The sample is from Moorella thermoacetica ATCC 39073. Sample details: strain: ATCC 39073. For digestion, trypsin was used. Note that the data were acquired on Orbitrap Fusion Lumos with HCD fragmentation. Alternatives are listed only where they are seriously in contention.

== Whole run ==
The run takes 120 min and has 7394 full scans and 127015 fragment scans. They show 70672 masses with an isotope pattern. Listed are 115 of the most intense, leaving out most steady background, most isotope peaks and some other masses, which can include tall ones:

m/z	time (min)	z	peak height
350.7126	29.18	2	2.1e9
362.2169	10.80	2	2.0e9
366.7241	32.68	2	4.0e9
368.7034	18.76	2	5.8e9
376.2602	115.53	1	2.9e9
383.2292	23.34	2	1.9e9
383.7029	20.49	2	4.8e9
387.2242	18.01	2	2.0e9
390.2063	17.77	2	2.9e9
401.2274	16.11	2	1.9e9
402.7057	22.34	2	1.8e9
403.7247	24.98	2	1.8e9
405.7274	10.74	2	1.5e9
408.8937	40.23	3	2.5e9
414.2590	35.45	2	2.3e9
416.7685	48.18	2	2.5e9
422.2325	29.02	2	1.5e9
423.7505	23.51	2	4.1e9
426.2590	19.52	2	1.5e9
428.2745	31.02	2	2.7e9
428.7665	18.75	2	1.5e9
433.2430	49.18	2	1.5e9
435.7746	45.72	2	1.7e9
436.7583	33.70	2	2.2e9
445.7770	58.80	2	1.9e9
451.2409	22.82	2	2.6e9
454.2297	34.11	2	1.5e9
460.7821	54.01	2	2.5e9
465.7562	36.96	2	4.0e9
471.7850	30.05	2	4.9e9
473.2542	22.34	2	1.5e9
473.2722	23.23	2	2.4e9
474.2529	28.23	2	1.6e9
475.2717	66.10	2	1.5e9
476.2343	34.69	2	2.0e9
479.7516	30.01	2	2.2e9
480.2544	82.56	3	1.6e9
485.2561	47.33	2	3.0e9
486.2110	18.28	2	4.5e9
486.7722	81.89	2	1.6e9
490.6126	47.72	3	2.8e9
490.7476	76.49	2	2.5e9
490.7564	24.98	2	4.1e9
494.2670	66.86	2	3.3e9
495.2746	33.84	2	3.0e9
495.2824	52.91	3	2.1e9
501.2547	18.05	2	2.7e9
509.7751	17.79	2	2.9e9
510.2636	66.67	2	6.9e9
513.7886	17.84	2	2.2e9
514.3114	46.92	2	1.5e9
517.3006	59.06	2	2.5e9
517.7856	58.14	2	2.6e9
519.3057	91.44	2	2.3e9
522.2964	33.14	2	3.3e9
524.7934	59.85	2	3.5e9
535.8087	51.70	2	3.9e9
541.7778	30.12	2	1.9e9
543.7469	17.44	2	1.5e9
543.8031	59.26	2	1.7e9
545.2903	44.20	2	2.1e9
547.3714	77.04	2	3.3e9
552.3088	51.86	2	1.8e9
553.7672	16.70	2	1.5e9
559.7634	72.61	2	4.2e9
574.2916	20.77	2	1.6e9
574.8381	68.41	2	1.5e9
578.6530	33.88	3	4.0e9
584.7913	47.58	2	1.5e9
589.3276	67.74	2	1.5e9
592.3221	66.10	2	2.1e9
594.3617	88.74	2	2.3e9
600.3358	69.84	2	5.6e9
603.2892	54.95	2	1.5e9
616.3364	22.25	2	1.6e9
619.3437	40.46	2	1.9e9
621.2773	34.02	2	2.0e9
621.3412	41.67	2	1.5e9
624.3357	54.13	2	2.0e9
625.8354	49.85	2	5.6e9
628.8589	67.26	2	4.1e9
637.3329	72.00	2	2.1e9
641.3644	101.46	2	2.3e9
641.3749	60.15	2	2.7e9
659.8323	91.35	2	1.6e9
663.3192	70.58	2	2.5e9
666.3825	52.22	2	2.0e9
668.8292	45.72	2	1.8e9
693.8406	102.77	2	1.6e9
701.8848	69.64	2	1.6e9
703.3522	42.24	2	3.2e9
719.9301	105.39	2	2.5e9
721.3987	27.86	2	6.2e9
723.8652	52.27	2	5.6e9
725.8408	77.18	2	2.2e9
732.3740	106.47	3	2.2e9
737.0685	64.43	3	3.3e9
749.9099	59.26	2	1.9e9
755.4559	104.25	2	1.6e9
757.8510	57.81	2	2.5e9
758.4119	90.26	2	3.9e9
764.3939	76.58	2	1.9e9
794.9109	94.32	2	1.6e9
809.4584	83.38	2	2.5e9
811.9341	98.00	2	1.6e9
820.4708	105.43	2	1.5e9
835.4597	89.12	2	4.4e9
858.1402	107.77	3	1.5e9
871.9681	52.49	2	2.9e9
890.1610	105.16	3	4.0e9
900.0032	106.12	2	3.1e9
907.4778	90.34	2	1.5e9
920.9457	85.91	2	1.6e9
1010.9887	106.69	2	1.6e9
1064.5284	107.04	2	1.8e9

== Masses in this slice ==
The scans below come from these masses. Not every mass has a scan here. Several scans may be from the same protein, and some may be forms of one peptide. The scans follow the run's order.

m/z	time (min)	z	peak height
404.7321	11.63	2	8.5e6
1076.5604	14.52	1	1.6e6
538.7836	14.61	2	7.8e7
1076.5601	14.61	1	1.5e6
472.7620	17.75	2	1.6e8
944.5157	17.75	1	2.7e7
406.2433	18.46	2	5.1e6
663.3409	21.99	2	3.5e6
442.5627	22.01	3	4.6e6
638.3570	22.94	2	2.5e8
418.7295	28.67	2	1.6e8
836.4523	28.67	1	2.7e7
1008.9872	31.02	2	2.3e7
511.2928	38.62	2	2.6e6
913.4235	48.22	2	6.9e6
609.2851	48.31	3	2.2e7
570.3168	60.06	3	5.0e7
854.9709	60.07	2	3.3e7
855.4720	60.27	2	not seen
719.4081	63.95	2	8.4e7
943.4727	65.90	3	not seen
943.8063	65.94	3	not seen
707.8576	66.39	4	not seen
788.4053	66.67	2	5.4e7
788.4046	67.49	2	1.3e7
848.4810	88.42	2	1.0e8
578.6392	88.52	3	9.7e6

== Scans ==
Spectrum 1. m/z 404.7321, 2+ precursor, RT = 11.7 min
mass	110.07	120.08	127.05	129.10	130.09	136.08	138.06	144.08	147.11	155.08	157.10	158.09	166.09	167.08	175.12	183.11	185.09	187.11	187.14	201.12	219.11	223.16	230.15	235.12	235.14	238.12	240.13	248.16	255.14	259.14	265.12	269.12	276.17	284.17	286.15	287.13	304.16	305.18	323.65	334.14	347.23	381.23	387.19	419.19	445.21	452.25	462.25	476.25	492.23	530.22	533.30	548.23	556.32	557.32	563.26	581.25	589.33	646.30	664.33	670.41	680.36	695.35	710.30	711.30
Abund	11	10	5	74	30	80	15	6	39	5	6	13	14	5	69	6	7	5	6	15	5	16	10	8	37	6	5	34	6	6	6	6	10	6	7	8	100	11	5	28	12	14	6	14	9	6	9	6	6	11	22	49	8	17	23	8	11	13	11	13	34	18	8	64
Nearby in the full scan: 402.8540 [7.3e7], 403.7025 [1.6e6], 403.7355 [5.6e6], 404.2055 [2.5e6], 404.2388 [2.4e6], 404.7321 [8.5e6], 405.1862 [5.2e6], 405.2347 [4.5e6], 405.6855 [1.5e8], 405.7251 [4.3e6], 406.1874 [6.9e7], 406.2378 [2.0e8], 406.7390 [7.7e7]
Peptide matches:
1. KFADVTK (0.99)
Ions assigned: {"147.11": "y1", "248.16": "y2", "347.23": "y3", "462.25": "y4", "533.30": "y5", "680.36": "y6", "276.17": "b2", "129.10": "y1-H2O", "130.09": "y1-NH3", "230.15": "y2-H2O", "259.14": "b2-NH3", "445.21": "b4-NH3", "120.08": "F immonium"}

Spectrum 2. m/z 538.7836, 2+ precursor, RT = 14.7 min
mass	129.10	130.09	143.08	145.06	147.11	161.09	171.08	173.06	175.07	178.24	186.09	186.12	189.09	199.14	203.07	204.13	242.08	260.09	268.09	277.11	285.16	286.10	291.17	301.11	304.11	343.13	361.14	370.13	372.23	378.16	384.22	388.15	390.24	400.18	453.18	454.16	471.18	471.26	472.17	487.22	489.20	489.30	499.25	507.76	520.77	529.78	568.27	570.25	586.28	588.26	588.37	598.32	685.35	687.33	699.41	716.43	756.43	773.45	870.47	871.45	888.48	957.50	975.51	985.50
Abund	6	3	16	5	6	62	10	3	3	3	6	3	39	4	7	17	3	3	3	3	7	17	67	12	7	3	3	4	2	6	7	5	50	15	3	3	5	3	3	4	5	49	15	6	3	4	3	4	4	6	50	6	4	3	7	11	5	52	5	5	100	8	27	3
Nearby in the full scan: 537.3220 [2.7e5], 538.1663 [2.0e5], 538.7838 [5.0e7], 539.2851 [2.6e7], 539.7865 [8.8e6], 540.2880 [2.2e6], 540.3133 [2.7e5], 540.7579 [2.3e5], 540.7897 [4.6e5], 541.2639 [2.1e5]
Peptide matches:
1. TSDGQVVVSGK (0.99)
Ions assigned: {"147.11": "y1", "204.13": "y2", "291.17": "y3", "390.24": "y4", "489.30": "y5", "588.37": "y6", "716.43": "y7", "773.45": "y8", "888.48": "y9", "975.51": "y10", "189.09": "b2", "304.11": "b3", "361.14": "b4", "489.20": "b5", "588.26": "b6", "687.33": "b7", "129.10": "y1-H2O", "130.09": "y1-NH3", "186.12": "y2-H2O", "699.41": "y7-NH3", "756.43": "y8-NH3", "870.47": "y9-H2O", "871.45": "y9-NH3", "957.50": "y10-H2O", "171.08": "b2-H2O", "286.10": "b3-H2O", "343.13": "b4-H2O", "471.18": "b5-H2O", "472.17": "b5-NH3", "570.25": "b6-H2O", "161.09": "a2", "529.78": "prec-H2O++", "145.06": "SG internal", "173.06": "DG internal", "175.07": "SD-CO internal", "186.09": "GQ internal", "199.14": "VV internal", "203.07": "SD internal", "242.08": "SDG-H2O internal", "260.09": "SDG internal", "285.16": "GQV internal", "301.11": "DGQ internal", "384.22": "GQVV internal", "388.15": "SDGQ internal", "400.18": "DGQV internal"}

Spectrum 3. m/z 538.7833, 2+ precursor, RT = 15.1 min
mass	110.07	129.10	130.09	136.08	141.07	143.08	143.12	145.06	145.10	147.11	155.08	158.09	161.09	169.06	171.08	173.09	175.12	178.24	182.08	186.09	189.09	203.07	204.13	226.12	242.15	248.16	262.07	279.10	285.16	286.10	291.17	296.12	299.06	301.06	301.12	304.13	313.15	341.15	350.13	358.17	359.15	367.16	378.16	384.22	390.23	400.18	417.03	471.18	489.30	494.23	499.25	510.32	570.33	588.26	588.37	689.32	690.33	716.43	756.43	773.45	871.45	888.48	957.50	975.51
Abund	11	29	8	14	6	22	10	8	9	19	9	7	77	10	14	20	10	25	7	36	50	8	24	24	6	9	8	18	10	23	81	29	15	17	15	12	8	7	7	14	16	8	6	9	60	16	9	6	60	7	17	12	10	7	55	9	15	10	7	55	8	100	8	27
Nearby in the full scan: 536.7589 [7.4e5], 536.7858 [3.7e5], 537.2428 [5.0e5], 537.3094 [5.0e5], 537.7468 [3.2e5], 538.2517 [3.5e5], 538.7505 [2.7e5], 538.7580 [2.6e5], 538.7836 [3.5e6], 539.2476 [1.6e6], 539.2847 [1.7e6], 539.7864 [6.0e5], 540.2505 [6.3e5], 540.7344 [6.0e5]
The same precursor as scan 2 and at about the same time. The peaks in common include that scan's y3, y4, y5, y6, y7, y8, y9 and y10.
Peptide matches:
1. TSDGQVVVSGK (0.99)
Ions assigned: {"147.11": "y1", "204.13": "y2", "291.17": "y3", "390.23": "y4", "489.30": "y5", "588.37": "y6", "716.43": "y7", "773.45": "y8", "888.48": "y9", "975.51": "y10", "189.09": "b2", "588.26": "b6", "129.10": "y1-H2O", "130.09": "y1-NH3", "756.43": "y8-NH3", "871.45": "y9-NH3", "957.50": "y10-H2O", "171.08": "b2-H2O", "286.10": "b3-H2O", "471.18": "b5-H2O", "161.09": "a2", "145.06": "SG internal", "158.09": "GQ-CO internal", "186.09": "GQ internal", "203.07": "SD internal", "285.16": "GQV internal", "301.12": "DGQ internal", "384.22": "GQVV internal", "400.18": "DGQV internal"}

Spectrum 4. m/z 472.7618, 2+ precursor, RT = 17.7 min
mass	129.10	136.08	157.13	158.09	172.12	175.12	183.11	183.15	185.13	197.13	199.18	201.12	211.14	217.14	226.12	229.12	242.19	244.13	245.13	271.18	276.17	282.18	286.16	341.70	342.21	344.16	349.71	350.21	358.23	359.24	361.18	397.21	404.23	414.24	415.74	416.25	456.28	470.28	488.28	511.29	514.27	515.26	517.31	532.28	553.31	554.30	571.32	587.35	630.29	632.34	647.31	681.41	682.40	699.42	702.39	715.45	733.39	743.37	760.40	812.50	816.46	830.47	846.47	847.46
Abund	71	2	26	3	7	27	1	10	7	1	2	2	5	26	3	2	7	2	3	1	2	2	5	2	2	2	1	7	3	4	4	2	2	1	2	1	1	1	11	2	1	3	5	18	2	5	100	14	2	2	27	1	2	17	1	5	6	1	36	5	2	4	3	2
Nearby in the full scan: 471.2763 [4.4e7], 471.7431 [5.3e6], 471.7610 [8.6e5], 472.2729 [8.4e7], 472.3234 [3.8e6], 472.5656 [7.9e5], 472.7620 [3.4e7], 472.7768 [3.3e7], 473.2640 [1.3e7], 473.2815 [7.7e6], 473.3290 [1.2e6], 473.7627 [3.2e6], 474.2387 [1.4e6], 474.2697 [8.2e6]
Peptide matches:
1. AIIDQQTR (0.98)
Ions assigned: {"175.12": "y1", "276.17": "y2", "404.23": "y3", "532.28": "y4", "647.31": "y5", "760.40": "y6", "185.13": "b2", "158.09": "y1-NH3", "514.27": "y4-H2O", "515.26": "y4-NH3", "630.29": "y5-NH3", "743.37": "y6-NH3", "157.13": "a2", "342.21": "IID internal"}

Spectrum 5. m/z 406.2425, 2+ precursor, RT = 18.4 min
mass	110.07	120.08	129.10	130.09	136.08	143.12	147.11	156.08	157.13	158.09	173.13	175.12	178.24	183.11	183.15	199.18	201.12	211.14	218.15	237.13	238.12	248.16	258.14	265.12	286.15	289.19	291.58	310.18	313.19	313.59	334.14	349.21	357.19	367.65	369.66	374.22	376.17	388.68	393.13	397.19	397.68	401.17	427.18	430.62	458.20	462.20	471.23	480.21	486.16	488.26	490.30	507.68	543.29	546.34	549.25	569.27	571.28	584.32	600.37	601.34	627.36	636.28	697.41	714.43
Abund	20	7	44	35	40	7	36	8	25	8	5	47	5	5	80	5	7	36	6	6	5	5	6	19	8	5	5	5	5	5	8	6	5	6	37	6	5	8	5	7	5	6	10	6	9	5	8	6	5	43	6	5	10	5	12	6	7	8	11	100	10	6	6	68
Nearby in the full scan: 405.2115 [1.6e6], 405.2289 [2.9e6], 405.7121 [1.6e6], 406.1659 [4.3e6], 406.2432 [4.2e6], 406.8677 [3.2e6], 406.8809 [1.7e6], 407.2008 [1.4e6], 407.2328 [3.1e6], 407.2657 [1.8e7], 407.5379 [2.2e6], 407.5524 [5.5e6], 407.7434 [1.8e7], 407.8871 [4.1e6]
Peptide matches:
1. PLINAQR (0.99)
Ions assigned: {"175.12": "y1", "374.22": "y3", "488.26": "y4", "601.34": "y5", "714.43": "y6", "211.14": "b2", "158.09": "y1-NH3", "286.15": "y2-NH3", "357.19": "y3-NH3", "471.23": "y4-NH3", "584.32": "y5-NH3", "183.15": "a2"}

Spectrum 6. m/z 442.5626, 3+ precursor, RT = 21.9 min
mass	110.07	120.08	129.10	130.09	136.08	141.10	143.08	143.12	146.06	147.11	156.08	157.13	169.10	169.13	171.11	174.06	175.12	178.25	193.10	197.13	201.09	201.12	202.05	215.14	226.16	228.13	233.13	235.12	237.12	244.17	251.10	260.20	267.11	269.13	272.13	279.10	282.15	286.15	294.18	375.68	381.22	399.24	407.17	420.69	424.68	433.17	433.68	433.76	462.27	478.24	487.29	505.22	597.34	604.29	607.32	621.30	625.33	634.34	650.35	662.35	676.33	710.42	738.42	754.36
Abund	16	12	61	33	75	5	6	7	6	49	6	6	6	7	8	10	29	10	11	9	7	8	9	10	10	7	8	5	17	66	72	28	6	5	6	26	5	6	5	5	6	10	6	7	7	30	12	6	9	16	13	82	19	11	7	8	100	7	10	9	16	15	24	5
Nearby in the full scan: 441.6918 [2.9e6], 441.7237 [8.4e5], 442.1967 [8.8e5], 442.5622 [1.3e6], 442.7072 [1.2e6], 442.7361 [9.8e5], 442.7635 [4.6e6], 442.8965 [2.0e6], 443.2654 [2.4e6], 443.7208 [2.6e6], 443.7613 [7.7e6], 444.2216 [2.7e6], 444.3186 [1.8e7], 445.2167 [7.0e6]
Peptide matches:
1. KLASSYPYGDPK (0.90)
Ions assigned: {"147.11": "y1", "244.17": "y2", "676.33": "y6", "487.29": "b5", "650.35": "b6", "129.10": "y1-H2O", "130.09": "y1-NH3", "226.16": "y2-H2O", "433.17": "PYGD internal", "136.08": "Y immonium"}

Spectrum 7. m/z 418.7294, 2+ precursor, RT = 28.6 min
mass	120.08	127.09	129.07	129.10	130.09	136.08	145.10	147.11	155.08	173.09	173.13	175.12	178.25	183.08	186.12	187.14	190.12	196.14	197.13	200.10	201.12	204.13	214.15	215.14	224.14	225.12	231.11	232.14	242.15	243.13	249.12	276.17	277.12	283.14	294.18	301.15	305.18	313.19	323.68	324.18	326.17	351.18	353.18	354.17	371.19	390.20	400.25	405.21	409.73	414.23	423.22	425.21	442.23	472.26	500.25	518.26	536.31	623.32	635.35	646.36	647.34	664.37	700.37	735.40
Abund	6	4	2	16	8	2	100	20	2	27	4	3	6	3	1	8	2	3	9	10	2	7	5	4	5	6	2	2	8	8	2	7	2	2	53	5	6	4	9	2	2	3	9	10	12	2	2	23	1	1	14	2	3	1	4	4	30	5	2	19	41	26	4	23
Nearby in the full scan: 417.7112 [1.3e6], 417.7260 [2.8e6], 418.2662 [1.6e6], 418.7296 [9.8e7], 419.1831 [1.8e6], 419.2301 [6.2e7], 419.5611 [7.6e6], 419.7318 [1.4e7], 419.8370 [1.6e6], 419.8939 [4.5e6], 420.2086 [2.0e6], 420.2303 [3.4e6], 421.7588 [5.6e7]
Peptide matches:
1. TAQLEFK (0.99)
Ions assigned: {"147.11": "y1", "294.18": "y2", "423.22": "y3", "536.31": "y4", "664.37": "y5", "735.40": "y6", "173.09": "b2", "301.15": "b3", "414.23": "b4", "129.10": "y1-H2O", "130.09": "y1-NH3", "276.17": "y2-H2O", "405.21": "y3-H2O", "646.36": "y5-H2O", "647.34": "y5-NH3", "323.68": "y5-H2O++", "155.08": "b2-H2O", "283.14": "b3-H2O", "145.10": "a2", "409.73": "prec-H2O++", "200.10": "AQ internal", "214.15": "QL-CO internal", "215.14": "LE-CO internal", "225.12": "LE-H2O internal", "242.15": "QL internal", "243.13": "LE internal", "249.12": "EF-CO internal", "277.12": "EF internal", "313.19": "AQL internal", "353.18": "QLE-H2O internal", "371.19": "QLE internal", "390.20": "LEF internal", "442.23": "AQLE internal", "518.26": "QLEF internal", "120.08": "F immonium"}

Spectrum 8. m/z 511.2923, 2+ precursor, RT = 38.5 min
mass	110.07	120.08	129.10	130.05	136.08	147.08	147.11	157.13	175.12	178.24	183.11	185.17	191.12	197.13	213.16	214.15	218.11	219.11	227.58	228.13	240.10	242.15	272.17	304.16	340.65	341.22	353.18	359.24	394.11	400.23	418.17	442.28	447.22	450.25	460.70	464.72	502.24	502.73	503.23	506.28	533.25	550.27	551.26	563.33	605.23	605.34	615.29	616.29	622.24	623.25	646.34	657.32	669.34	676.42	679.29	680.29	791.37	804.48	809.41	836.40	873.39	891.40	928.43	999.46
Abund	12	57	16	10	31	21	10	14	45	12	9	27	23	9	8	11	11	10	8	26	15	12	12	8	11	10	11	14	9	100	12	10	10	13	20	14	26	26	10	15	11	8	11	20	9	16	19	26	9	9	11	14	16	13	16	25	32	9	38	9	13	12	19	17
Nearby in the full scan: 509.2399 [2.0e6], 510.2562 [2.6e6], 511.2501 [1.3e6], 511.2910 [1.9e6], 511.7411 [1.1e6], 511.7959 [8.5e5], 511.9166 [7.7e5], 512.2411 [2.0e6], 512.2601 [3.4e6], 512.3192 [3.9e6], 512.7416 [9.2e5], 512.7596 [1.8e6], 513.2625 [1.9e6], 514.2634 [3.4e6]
Peptide matches:
1. GGVHVLIQAQ (0.85)
2. another sequence or form (0.15)
Ions assigned: {"147.08": "y1", "218.11": "y2", "450.25": "b5", "563.33": "b6", "676.42": "b7", "130.05": "y1-NH3", "110.07": "H immonium"}

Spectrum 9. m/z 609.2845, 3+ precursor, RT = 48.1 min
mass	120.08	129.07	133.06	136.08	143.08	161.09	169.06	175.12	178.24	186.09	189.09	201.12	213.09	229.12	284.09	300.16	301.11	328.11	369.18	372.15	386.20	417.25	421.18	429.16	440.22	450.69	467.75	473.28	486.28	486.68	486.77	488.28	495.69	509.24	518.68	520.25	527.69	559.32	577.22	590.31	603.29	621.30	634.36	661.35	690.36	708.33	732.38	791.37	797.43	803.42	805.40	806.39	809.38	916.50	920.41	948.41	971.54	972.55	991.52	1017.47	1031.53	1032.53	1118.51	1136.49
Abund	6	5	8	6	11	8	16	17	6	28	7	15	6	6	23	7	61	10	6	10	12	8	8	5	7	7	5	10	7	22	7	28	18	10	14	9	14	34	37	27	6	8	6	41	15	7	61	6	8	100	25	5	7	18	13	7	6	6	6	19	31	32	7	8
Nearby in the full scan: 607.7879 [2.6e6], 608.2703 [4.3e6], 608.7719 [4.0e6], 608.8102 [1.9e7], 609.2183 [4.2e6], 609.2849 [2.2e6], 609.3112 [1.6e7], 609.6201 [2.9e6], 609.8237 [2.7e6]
Peptide matches:
1. STPDHAVTPDDMAALER (0.99)
Ions assigned: {"175.12": "y1", "417.25": "y3", "488.28": "y4", "559.32": "y5", "690.36": "y6", "920.41": "y8", "1017.47": "y9", "509.24": "y9++", "1118.51": "y10", "189.09": "b2", "708.33": "b7", "809.38": "b8", "1136.49": "b11", "791.37": "b8-H2O", "161.09": "a2", "603.29": "prec-H2O+++", "328.11": "PDD internal", "421.18": "PDHA internal", "429.16": "TPDD internal", "520.25": "PDHAV internal", "621.30": "PDHAVT internal"}

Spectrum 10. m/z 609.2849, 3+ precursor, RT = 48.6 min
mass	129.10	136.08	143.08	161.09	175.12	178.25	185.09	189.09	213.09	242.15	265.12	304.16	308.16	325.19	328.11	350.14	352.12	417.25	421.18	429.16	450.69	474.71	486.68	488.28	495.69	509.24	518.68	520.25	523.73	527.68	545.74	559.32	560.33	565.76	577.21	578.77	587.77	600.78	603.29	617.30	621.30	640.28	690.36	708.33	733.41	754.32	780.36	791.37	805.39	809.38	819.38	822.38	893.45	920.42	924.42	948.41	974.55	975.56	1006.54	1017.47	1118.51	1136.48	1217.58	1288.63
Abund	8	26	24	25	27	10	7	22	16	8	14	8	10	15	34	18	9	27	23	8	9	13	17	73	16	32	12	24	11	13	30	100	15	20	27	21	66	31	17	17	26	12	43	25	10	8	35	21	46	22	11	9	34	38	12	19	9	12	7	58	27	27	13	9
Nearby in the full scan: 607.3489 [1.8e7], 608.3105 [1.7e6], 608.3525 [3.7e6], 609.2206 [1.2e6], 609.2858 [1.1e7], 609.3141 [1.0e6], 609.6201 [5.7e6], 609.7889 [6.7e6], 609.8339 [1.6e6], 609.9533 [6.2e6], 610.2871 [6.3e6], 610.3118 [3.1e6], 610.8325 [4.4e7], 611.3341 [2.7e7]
Same precursor as scan 9 and at about the same time. Recurring here: scan 9's y3, y4, y5, y6, y8, y9, y9++ and y10.
Peptide matches:
1. STPDHAVTPDDMAALER (0.99)
Ions assigned: {"175.12": "y1", "304.16": "y2", "417.25": "y3", "488.28": "y4", "559.32": "y5", "690.36": "y6", "805.39": "y7", "920.42": "y8", "1017.47": "y9", "509.24": "y9++", "1118.51": "y10", "1217.58": "y11", "1288.63": "y12", "819.38": "y15++", "189.09": "b2", "708.33": "b7", "809.38": "b8", "1136.48": "b11", "600.78": "y11-NH3++", "791.37": "b8-H2O", "161.09": "a2", "143.08": "AA internal", "185.09": "PD-CO internal", "213.09": "PD internal", "328.11": "PDD internal", "350.14": "PDH internal", "421.18": "PDHA internal", "429.16": "TPDD internal", "520.25": "PDHAV internal", "621.30": "PDHAVT internal"}

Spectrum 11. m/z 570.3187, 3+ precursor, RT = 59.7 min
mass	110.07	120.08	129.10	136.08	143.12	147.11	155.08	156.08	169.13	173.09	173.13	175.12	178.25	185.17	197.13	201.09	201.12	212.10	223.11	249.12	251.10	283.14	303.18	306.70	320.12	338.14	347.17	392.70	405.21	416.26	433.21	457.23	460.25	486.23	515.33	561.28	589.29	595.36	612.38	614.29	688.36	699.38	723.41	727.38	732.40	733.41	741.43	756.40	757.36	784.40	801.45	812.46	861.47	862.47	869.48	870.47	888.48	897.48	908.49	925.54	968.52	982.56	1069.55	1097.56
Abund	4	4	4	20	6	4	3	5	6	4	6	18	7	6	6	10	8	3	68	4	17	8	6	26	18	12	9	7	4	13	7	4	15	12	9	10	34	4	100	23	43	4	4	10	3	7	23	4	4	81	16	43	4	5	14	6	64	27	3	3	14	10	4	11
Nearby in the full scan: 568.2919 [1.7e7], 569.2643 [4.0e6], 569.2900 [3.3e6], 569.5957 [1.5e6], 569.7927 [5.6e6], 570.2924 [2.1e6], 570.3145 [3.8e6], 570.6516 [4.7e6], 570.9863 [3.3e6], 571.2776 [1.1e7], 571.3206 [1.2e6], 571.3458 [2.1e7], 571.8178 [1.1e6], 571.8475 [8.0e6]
Peptide matches:
1. DRVDQLGIAEPVIQR (0.99)
Ions assigned: {"175.12": "y1", "303.18": "y2", "416.26": "y3", "515.33": "y4", "612.38": "y5", "306.70": "y5++", "741.43": "y6", "812.46": "y7", "925.54": "y8", "982.56": "y9", "486.23": "b4", "614.29": "b5", "727.38": "b6", "784.40": "b7", "392.70": "b7++", "897.48": "b8", "968.52": "b9", "1097.56": "b10", "595.36": "y5-NH3", "723.41": "y6-H2O", "589.29": "b11-NH3++", "699.38": "a6", "756.40": "a7", "869.48": "a8", "169.13": "PV-CO internal", "173.09": "AE-CO internal", "197.13": "PV internal", "201.09": "AE internal"}

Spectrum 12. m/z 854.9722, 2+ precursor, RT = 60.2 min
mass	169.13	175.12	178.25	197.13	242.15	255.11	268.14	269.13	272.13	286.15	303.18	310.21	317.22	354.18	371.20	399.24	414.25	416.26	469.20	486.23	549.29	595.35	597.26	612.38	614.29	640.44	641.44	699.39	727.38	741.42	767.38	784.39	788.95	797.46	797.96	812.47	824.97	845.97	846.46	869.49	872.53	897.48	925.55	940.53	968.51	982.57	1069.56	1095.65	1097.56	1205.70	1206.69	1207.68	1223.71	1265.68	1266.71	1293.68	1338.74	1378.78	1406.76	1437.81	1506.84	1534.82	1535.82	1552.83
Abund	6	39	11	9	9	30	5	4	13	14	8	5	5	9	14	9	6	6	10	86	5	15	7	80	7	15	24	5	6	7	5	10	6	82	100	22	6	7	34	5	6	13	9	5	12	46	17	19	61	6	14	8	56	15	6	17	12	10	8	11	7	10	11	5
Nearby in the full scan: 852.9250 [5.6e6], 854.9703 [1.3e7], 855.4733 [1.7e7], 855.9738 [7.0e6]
Same neutral mass as scan 11, in a different charge state and at about the same time. Recurring here: that scan's y1, y2, y3, y5, y6, y7, y8 and y9.
Peptide matches:
1. DRVDQLGIAEPVIQR (0.99)
Ions assigned: {"175.12": "y1", "303.18": "y2", "416.26": "y3", "612.38": "y5", "741.42": "y6", "812.47": "y7", "925.55": "y8", "982.57": "y9", "1095.65": "y10", "1223.71": "y11", "1338.74": "y12", "1437.81": "y13", "797.46": "y14++", "272.13": "b2", "371.20": "b3", "486.23": "b4", "614.29": "b5", "727.38": "b6", "784.39": "b7", "897.48": "b8", "968.51": "b9", "1097.56": "b10", "1293.68": "b12", "1406.76": "b13", "1534.82": "b14", "286.15": "y2-NH3", "399.24": "y3-NH3", "595.35": "y5-NH3", "1205.70": "y11-H2O", "1206.69": "y11-NH3", "788.95": "y14-NH3++", "255.11": "b2-NH3", "354.18": "b3-NH3", "469.20": "b4-NH3", "597.26": "b5-NH3", "869.49": "a8", "1069.56": "a10", "1265.68": "a12", "1378.78": "a13", "1506.84": "a14", "845.97": "prec-H2O++", "846.46": "prec-NH3++", "169.13": "PV-CO internal", "197.13": "PV internal", "242.15": "QL internal", "310.21": "PVI internal", "797.96": "y14++ M+1", "1535.82": "b14 M+1"}

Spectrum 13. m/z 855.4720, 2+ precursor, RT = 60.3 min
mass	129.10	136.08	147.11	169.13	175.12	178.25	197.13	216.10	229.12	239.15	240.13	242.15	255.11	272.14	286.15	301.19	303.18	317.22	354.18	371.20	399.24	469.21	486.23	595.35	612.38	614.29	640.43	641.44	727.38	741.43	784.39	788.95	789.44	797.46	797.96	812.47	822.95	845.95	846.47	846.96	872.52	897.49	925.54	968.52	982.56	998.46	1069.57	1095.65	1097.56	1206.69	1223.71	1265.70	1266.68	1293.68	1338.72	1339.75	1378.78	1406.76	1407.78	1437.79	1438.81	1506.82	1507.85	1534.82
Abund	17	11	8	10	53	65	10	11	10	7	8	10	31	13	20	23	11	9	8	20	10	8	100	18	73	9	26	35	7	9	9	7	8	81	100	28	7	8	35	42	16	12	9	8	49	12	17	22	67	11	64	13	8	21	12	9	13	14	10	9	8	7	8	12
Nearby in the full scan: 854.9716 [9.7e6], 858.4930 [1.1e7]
Peptide matches:
1. DRVDQLGIAEPVIQR as its M+1 isotope (0.99)
Ions assigned: {"175.12": "y1", "303.18": "y2", "612.38": "y5", "741.43": "y6", "812.47": "y7", "925.54": "y8", "982.56": "y9", "1095.65": "y10", "1223.71": "y11", "1338.72": "y12", "797.46": "y14++", "272.14": "b2", "371.20": "b3", "486.23": "b4", "614.29": "b5", "727.38": "b6", "784.39": "b7", "897.49": "b8", "968.52": "b9", "1097.56": "b10", "1293.68": "b12", "1406.76": "b13", "1534.82": "b14", "286.15": "y2-NH3", "399.24": "y3-NH3", "595.35": "y5-NH3", "1206.69": "y11-NH3", "788.95": "y14-NH3++", "255.11": "b2-NH3", "354.18": "b3-NH3", "469.21": "b4-NH3", "1069.57": "a10", "1506.82": "a14", "846.47": "prec-NH3++", "169.13": "PV-CO internal", "197.13": "PV internal", "242.15": "QL internal", "797.96": "y14++ M+1", "846.96": "prec-NH3++ M+1"}

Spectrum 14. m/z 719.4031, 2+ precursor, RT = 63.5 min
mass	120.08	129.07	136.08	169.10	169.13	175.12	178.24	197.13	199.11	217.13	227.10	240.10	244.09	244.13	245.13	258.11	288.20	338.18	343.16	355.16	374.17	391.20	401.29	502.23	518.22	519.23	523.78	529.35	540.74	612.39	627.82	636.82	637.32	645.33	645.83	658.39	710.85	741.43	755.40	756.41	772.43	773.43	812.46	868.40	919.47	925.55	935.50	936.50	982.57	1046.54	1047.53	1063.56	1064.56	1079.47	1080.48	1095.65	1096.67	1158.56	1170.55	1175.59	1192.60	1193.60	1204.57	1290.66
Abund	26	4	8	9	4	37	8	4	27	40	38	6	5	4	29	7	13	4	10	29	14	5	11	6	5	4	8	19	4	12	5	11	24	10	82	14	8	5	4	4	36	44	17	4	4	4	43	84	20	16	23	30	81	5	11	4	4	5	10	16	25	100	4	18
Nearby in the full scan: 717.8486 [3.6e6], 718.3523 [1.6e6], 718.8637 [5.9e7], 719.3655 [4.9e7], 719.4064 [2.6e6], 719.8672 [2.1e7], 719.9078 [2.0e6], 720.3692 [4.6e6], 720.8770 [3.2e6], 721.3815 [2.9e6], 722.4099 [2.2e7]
Against scan 12, the neutral mass is about 271.14 Da lighter. The peaks in common include scan 12's y1, y5, y6, y7, y8, y9 and y10. Shifted by that mass: that scan's b5 to 343.16 (b3 here).
Peptide matches:
1. VDQLGIAEPVIQR (0.90)
Ions assigned: {"175.12": "y1", "612.39": "y5", "741.43": "y6", "812.46": "y7", "925.55": "y8", "982.57": "y9", "1095.65": "y10", "343.16": "b3"}
Probable second peptide in the scan: FPEQYNEQLLR (2+, m/z 718.86): b2 245.13, y2 288.20, b3 374.17, y3 401.29, b4 502.23, y4 529.35, y5 658.39, y6 772.43, y7 935.50, y8 1063.56, y9 1192.60

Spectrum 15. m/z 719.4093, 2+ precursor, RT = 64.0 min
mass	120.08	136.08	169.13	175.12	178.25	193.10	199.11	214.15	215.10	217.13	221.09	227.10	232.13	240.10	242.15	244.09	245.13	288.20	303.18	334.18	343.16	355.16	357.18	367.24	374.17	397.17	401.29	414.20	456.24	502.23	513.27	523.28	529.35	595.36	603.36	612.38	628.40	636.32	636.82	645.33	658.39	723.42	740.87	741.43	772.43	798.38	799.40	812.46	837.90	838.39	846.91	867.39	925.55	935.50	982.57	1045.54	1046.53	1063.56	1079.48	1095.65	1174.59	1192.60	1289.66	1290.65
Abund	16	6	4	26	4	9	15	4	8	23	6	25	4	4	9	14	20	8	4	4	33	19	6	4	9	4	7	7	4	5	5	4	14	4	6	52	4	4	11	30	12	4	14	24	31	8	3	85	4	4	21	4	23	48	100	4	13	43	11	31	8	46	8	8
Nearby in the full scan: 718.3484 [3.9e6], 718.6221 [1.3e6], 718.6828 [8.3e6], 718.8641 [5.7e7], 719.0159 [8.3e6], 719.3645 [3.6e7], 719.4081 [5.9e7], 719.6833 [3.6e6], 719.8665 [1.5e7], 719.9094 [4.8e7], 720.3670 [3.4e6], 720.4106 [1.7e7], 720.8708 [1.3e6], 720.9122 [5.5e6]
The same precursor as scan 14. Shared peaks include scan 14's b3, y1, y5, y6, y7, y8, y9 and y10.
Peptide matches:
1. VDQLGIAEPVIQR (0.99)
Ions assigned: {"175.12": "y1", "303.18": "y2", "612.38": "y5", "741.43": "y6", "812.46": "y7", "925.55": "y8", "982.57": "y9", "1095.65": "y10", "215.10": "b2", "343.16": "b3", "456.24": "b4", "513.27": "b5", "595.36": "y5-NH3", "723.42": "y6-H2O", "603.36": "y11-H2O++", "199.11": "EP-CO internal", "214.15": "QL-CO internal", "227.10": "EP internal", "242.15": "QL internal", "244.09": "DQ internal", "357.18": "DQL internal", "414.20": "DQLG internal"}
Probable second peptide in the scan: FPEQYNEQLLR (2+, m/z 718.86): b2 245.13, y2 288.20, b3 374.17, y3 401.29, b4 502.23, y4 529.35, y5 658.39, y6 772.43, y7 935.50, y8 1063.56, y9 1192.60, y10 1289.66

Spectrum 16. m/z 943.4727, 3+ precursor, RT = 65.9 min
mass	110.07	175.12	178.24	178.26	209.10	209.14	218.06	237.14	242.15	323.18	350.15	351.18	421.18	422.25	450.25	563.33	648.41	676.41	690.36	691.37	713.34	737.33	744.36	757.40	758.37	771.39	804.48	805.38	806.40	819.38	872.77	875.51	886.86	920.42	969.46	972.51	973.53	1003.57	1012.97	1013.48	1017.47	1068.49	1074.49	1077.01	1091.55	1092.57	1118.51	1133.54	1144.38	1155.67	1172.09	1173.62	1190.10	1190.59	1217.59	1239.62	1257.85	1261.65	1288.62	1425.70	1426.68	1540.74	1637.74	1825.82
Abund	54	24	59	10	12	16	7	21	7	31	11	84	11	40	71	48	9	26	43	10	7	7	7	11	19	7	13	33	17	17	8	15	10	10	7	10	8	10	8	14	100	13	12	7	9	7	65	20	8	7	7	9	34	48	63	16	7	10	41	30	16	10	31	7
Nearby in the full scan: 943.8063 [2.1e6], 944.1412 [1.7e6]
Against scan 10, the neutral mass is about 1002.56 Da heavier. The peaks in common include that scan's y6, y7, y8, y9, y10, y11, y12 and y15++.
Peptide matches:
1. GGVHVLIQAQSTPDHAVTPDDMAALER (0.99)
Ions assigned: {"175.12": "y1", "690.36": "y6", "805.38": "y7", "920.42": "y8", "1017.47": "y9", "1118.51": "y10", "1217.59": "y11", "1288.62": "y12", "1425.70": "y13", "713.34": "y13++", "1540.74": "y14", "1637.74": "y15", "819.38": "y15++", "1825.82": "y17", "1012.97": "y19++", "1077.01": "y20++", "1133.54": "y21++", "1190.10": "y22++", "1239.62": "y23++", "351.18": "b4", "450.25": "b5", "563.33": "b6", "676.41": "b7", "804.48": "b8", "875.51": "b9", "1003.57": "b10", "806.40": "b16++", "1068.49": "y20-NH3++", "1173.62": "b12-H2O", "323.18": "a4", "422.25": "a5", "209.10": "HA internal", "209.14": "VH-CO internal", "237.14": "VH internal", "242.15": "IQ internal", "350.15": "PDH internal", "421.18": "PDHA internal", "110.07": "H immonium", "1013.48": "y19++ M+1"}

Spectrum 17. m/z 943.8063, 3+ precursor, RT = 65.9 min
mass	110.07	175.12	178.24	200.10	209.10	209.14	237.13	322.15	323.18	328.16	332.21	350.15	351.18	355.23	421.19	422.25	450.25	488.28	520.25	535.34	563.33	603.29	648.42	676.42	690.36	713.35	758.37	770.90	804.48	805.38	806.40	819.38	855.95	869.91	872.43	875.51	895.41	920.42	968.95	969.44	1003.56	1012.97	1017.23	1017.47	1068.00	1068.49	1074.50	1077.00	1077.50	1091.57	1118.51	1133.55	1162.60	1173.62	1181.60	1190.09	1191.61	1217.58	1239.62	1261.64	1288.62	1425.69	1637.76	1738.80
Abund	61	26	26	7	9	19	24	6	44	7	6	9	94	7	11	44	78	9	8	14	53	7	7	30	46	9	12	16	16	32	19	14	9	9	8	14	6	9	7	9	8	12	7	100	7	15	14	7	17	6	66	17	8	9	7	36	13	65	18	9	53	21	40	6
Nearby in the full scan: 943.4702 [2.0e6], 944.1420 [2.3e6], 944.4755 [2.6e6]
Peptide matches:
1. GGVHVLIQAQSTPDHAVTPDDMAALER as its M+1 isotope (0.99)
Ions assigned: {"175.12": "y1", "488.28": "y4", "690.36": "y6", "805.38": "y7", "920.42": "y8", "1017.47": "y9", "1118.51": "y10", "1217.58": "y11", "1288.62": "y12", "1425.69": "y13", "713.35": "y13++", "1637.76": "y15", "819.38": "y15++", "1738.80": "y16", "869.91": "y16++", "1012.97": "y19++", "1077.00": "y20++", "1133.55": "y21++", "1190.09": "y22++", "1239.62": "y23++", "351.18": "b4", "450.25": "b5", "563.33": "b6", "676.42": "b7", "804.48": "b8", "875.51": "b9", "1003.56": "b10", "770.90": "b15++", "806.40": "b16++", "855.95": "b17++", "968.95": "y18-NH3++", "1068.00": "y20-H2O++", "1068.49": "y20-NH3++", "1173.62": "b12-H2O", "323.18": "a4", "422.25": "a5", "535.34": "a6", "648.42": "a7", "200.10": "QA internal", "209.10": "HA internal", "209.14": "VH-CO internal", "237.13": "VH internal", "328.16": "QAQ internal", "350.15": "PDH internal", "355.23": "LIQ internal", "421.19": "PDHA internal", "520.25": "PDHAV internal", "110.07": "H immonium", "969.44": "y18-NH3++ M+1", "1077.50": "y20++ M+1"}

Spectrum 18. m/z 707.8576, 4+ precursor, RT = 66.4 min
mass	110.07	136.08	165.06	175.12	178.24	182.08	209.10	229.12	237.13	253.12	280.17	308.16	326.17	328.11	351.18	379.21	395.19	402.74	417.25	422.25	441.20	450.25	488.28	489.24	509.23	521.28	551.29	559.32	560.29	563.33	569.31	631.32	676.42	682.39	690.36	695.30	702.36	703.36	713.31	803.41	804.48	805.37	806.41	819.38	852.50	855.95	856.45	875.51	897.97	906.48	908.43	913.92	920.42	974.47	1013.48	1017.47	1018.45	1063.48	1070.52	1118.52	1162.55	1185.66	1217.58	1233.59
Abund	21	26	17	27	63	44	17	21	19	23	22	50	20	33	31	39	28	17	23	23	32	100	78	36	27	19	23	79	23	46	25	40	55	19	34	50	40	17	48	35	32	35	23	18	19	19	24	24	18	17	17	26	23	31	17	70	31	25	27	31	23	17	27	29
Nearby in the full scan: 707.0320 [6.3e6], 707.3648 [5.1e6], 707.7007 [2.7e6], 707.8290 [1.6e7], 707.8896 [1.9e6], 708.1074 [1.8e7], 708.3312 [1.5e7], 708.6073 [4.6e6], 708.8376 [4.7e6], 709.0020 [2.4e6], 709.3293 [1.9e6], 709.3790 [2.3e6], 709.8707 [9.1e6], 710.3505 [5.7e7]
The same neutral mass as scan 16, at another charge and at about the same time. The peaks in common include that scan's b16++, y1, y6, y8, y9, y10, y11 and y15++.
Peptide matches:
1. GGVHVLIQAQSTPDHAVTPDDMAALER (0.99)
Ions assigned: {"175.12": "y1", "417.25": "y3", "488.28": "y4", "559.32": "y5", "280.17": "y5++", "690.36": "y6", "920.42": "y8", "1017.47": "y9", "509.23": "y9++", "1118.52": "y10", "1217.58": "y11", "819.38": "y15++", "351.18": "b4", "450.25": "b5", "563.33": "b6", "676.42": "b7", "804.48": "b8", "402.74": "b8++", "875.51": "b9", "702.36": "b14++", "806.41": "b16++", "855.95": "b17++", "906.48": "b18++", "897.97": "b18-NH3++", "1162.55": "b23-NH3++", "422.25": "a5", "703.36": "prec-H2O++++", "209.10": "HA internal", "237.13": "VH internal", "328.11": "PDD internal", "110.07": "H immonium", "856.45": "b17++ M+1"}

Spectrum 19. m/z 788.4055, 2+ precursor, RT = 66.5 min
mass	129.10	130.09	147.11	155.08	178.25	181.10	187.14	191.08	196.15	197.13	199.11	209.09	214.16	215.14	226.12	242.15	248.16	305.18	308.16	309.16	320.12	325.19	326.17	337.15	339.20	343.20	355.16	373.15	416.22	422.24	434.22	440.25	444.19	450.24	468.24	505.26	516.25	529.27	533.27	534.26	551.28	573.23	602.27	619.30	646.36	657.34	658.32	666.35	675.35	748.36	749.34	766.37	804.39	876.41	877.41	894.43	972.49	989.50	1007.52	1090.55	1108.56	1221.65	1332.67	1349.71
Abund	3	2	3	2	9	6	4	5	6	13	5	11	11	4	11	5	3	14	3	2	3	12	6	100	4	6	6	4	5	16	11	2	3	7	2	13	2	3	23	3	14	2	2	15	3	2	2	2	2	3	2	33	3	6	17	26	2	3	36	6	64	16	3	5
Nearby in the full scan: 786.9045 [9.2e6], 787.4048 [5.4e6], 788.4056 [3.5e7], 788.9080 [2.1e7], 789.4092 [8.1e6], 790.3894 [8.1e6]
Peptide matches:
1. EPQITLQFNAEGTK (0.99)
Ions assigned: {"147.11": "y1", "248.16": "y2", "305.18": "y3", "434.22": "y4", "505.26": "y5", "619.30": "y6", "766.37": "y7", "894.43": "y8", "1007.52": "y9", "1108.56": "y10", "1221.65": "y11", "1349.71": "y12", "355.16": "b3", "468.24": "b4", "129.10": "y1-H2O", "130.09": "y1-NH3", "416.22": "y4-H2O", "748.36": "y7-H2O", "749.34": "y7-NH3", "876.41": "y8-H2O", "877.41": "y8-NH3", "989.50": "y9-H2O", "1090.55": "y10-H2O", "1332.67": "y12-NH3", "666.35": "y12-H2O++", "209.09": "b2-H2O", "337.15": "b3-H2O", "450.24": "b4-H2O", "551.28": "b5-H2O", "199.11": "a2", "440.25": "a4", "187.14": "IT-CO internal", "197.13": "IT-H2O internal", "214.16": "QI-CO internal", "215.14": "IT internal", "226.12": "PQ internal", "242.15": "QI internal", "325.19": "QIT-H2O internal", "339.20": "PQI internal", "343.20": "QIT internal"}

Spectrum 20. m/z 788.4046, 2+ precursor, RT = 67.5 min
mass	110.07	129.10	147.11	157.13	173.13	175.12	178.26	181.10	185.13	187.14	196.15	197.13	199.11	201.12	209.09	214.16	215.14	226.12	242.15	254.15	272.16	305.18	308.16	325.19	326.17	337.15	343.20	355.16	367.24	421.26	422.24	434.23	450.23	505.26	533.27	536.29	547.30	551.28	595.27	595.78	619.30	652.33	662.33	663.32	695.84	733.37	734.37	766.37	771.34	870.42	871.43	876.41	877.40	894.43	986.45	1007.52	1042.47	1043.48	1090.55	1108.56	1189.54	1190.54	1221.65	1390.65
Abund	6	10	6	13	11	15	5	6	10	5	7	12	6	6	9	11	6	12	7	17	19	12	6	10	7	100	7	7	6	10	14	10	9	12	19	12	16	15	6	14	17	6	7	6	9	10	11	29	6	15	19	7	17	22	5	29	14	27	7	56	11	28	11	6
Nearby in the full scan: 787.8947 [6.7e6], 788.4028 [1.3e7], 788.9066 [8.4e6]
Same precursor as scan 19. Shared peaks include that scan's y4, y5, y6, y7, y8, y9, y10 and y11.
Peptide matches:
1. EPQITLQFNAEGTK (0.99)
Ions assigned: {"147.11": "y1", "305.18": "y3", "434.23": "y4", "505.26": "y5", "619.30": "y6", "766.37": "y7", "894.43": "y8", "1007.52": "y9", "1108.56": "y10", "1221.65": "y11", "355.16": "b3", "129.10": "y1-H2O", "876.41": "y8-H2O", "877.40": "y8-NH3", "1090.55": "y10-H2O", "209.09": "b2-H2O", "337.15": "b3-H2O", "450.23": "b4-H2O", "551.28": "b5-H2O", "199.11": "a2", "187.14": "IT-CO internal", "197.13": "IT-H2O internal", "214.16": "QI-CO internal", "215.14": "IT internal", "226.12": "PQ internal", "242.15": "QI internal", "325.19": "QIT-H2O internal", "343.20": "QIT internal"}

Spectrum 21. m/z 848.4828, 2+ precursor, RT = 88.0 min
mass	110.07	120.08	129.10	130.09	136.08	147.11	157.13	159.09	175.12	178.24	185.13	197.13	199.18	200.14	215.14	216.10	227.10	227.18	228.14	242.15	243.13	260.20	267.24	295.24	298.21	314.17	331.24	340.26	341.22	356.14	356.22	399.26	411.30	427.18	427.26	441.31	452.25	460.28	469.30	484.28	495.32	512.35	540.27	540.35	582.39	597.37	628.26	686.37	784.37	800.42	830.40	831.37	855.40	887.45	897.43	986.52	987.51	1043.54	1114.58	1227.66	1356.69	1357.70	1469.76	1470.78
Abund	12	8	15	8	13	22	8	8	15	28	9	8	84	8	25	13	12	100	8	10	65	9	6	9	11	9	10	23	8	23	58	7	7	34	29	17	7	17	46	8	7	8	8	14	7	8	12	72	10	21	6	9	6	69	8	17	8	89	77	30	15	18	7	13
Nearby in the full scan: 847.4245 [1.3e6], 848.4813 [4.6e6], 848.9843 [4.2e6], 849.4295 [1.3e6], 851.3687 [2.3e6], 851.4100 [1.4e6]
Peptide matches:
1. LIIELAGVSNPEEAIK (0.99)
Ions assigned: {"147.11": "y1", "260.20": "y2", "331.24": "y3", "460.28": "y4", "686.37": "y6", "800.42": "y7", "887.45": "y8", "986.52": "y9", "1043.54": "y10", "1114.58": "y11", "1227.66": "y12", "1356.69": "y13", "227.18": "b2", "340.26": "b3", "469.30": "b4", "582.39": "b5", "129.10": "y1-H2O", "130.09": "y1-NH3", "199.18": "a2", "441.31": "a4", "157.13": "LA-CO internal", "185.13": "LA internal", "215.14": "IE-CO internal", "227.10": "PE internal", "228.14": "AGV internal", "242.15": "LAG internal", "243.13": "IE internal", "314.17": "ELA internal", "341.22": "LAGV internal", "356.14": "PEE internal", "356.22": "IIE internal", "427.18": "PEEA internal", "427.26": "IELA internal", "540.27": "PEEAI internal", "1357.70": "y13 M+1"}

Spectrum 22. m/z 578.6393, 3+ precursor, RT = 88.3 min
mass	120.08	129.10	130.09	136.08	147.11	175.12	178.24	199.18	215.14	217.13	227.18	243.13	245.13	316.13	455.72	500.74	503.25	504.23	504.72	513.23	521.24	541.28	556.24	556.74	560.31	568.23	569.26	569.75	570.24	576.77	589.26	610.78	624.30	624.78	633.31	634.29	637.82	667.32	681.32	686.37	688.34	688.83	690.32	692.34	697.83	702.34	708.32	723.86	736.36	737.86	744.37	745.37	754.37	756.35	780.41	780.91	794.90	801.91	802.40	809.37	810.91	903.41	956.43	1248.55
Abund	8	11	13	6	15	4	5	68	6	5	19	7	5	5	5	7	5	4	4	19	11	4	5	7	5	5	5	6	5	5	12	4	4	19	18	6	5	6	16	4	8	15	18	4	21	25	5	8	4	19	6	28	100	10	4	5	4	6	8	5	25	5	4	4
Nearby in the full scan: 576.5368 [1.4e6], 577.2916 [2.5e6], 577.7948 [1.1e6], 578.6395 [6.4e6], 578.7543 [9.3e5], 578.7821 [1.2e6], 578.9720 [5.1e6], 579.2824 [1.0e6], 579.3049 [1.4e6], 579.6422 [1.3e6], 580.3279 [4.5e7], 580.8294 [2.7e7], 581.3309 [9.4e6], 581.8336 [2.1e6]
Peptide matches:
1. LIIELAGVSNPEEAIK with a calcium ion in place of two protons (+37.947 Da); the site is not settled (0.40)
2. another sequence or form (0.60)
Ions assigned: {"147.11": "y1", "576.77": "y11++", "633.31": "y12++", "697.83": "y13++", "754.37": "y14++", "503.25": "y14+++", "810.91": "y15++", "227.18": "b2", "129.10": "y1-H2O", "130.09": "y1-NH3", "504.23": "y9-NH3++", "624.30": "y12-H2O++", "745.37": "y14-H2O++", "801.91": "y15-H2O++", "802.40": "y15-NH3++", "199.18": "a2", "215.14": "IE-CO internal", "243.13": "IE internal"}

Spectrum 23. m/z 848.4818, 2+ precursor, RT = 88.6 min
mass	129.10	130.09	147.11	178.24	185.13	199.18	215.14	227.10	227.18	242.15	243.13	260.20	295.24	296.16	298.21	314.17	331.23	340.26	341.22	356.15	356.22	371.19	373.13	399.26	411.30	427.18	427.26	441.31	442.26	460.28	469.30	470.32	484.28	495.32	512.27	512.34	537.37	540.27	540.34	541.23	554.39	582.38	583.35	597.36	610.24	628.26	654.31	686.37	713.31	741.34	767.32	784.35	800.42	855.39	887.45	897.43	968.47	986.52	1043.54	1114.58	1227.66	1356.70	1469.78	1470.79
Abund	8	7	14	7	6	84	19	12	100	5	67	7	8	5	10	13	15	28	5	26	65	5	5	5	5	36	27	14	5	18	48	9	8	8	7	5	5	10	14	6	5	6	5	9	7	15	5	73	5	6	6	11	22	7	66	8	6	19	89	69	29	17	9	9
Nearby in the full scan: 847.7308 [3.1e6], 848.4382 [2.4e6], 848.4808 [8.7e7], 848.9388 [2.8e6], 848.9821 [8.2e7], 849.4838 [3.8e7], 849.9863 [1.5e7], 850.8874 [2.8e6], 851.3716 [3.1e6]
Same precursor as scan 21. Recurring here: scan 21's y6, y7, y8, y9, y10, y11, y12 and y13.
Peptide matches:
1. LIIELAGVSNPEEAIK (0.99)
Ions assigned: {"147.11": "y1", "260.20": "y2", "331.23": "y3", "460.28": "y4", "686.37": "y6", "800.42": "y7", "887.45": "y8", "986.52": "y9", "1043.54": "y10", "1114.58": "y11", "1227.66": "y12", "1356.70": "y13", "1469.78": "y14", "227.18": "b2", "340.26": "b3", "469.30": "b4", "582.38": "b5", "129.10": "y1-H2O", "130.09": "y1-NH3", "199.18": "a2", "441.31": "a4", "554.39": "a5", "185.13": "LA internal", "215.14": "IE-CO internal", "227.10": "PE internal", "242.15": "LAG internal", "243.13": "IE internal", "296.16": "ELA-H2O internal", "314.17": "ELA internal", "341.22": "LAGV internal", "356.15": "PEE internal", "356.22": "IIE internal", "371.19": "ELAG internal", "427.18": "PEEA internal", "427.26": "IELA internal", "540.27": "PEEAI internal", "1470.79": "y14 M+1"}

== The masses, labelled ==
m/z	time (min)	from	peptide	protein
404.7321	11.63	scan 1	KFADVTK	secD
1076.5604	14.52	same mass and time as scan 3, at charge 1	TSDGQVVVSGK	secD
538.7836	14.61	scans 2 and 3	TSDGQVVVSGK	secD
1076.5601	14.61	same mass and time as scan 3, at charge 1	TSDGQVVVSGK	secD
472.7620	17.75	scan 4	AIIDQQTR	secD
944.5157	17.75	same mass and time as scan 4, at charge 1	AIIDQQTR	secD
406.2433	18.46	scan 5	PLINAQR	secD
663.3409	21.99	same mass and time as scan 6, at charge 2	KLASSYPYGDPK	secD
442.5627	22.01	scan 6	KLASSYPYGDPK	secD
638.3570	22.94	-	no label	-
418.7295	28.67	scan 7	TAQLEFK	secD
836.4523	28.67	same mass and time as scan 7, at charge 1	TAQLEFK	secD
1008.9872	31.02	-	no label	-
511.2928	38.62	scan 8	GGVHVLIQAQ	secD
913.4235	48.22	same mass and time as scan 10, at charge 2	STPDHAVTPDDMAALER	secD
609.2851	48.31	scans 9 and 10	STPDHAVTPDDMAALER	secD
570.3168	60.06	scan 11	DRVDQLGIAEPVIQR	secD
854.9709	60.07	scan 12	DRVDQLGIAEPVIQR	secD
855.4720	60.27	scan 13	DRVDQLGIAEPVIQR as its M+1 isotope	secD
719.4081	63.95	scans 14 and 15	VDQLGIAEPVIQR	secD
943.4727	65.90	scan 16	GGVHVLIQAQSTPDHAVTPDDMAALER	secD
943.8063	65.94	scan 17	GGVHVLIQAQSTPDHAVTPDDMAALER as its M+1 isotope	secD
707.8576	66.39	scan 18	GGVHVLIQAQSTPDHAVTPDDMAALER	secD
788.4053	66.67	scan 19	EPQITLQFNAEGTK	secD
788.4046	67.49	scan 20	EPQITLQFNAEGTK	secD
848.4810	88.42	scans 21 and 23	LIIELAGVSNPEEAIK	secD
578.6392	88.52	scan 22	LIIELAGVSNPEEAIK and a calcium ion in place of two protons (+37.947 Da), position not fixed by the fragments (only a guess)	secD, if the peptide is right

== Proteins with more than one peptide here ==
- Scans 1, 2, 3, 4, 5, 6, 7, 8, 9, 10, 11, 12, 13, 14, 15, 16, 17, 18, 19, 20, 21 and 23: 13 peptides of Protein translocase subunit SecD (secD, Q2RHU6). These scans cover residues 63-69, 76-102, 106-120, 126-141, 146-163 and 170-210 of its 461 residues. Scan 22 may belong here too.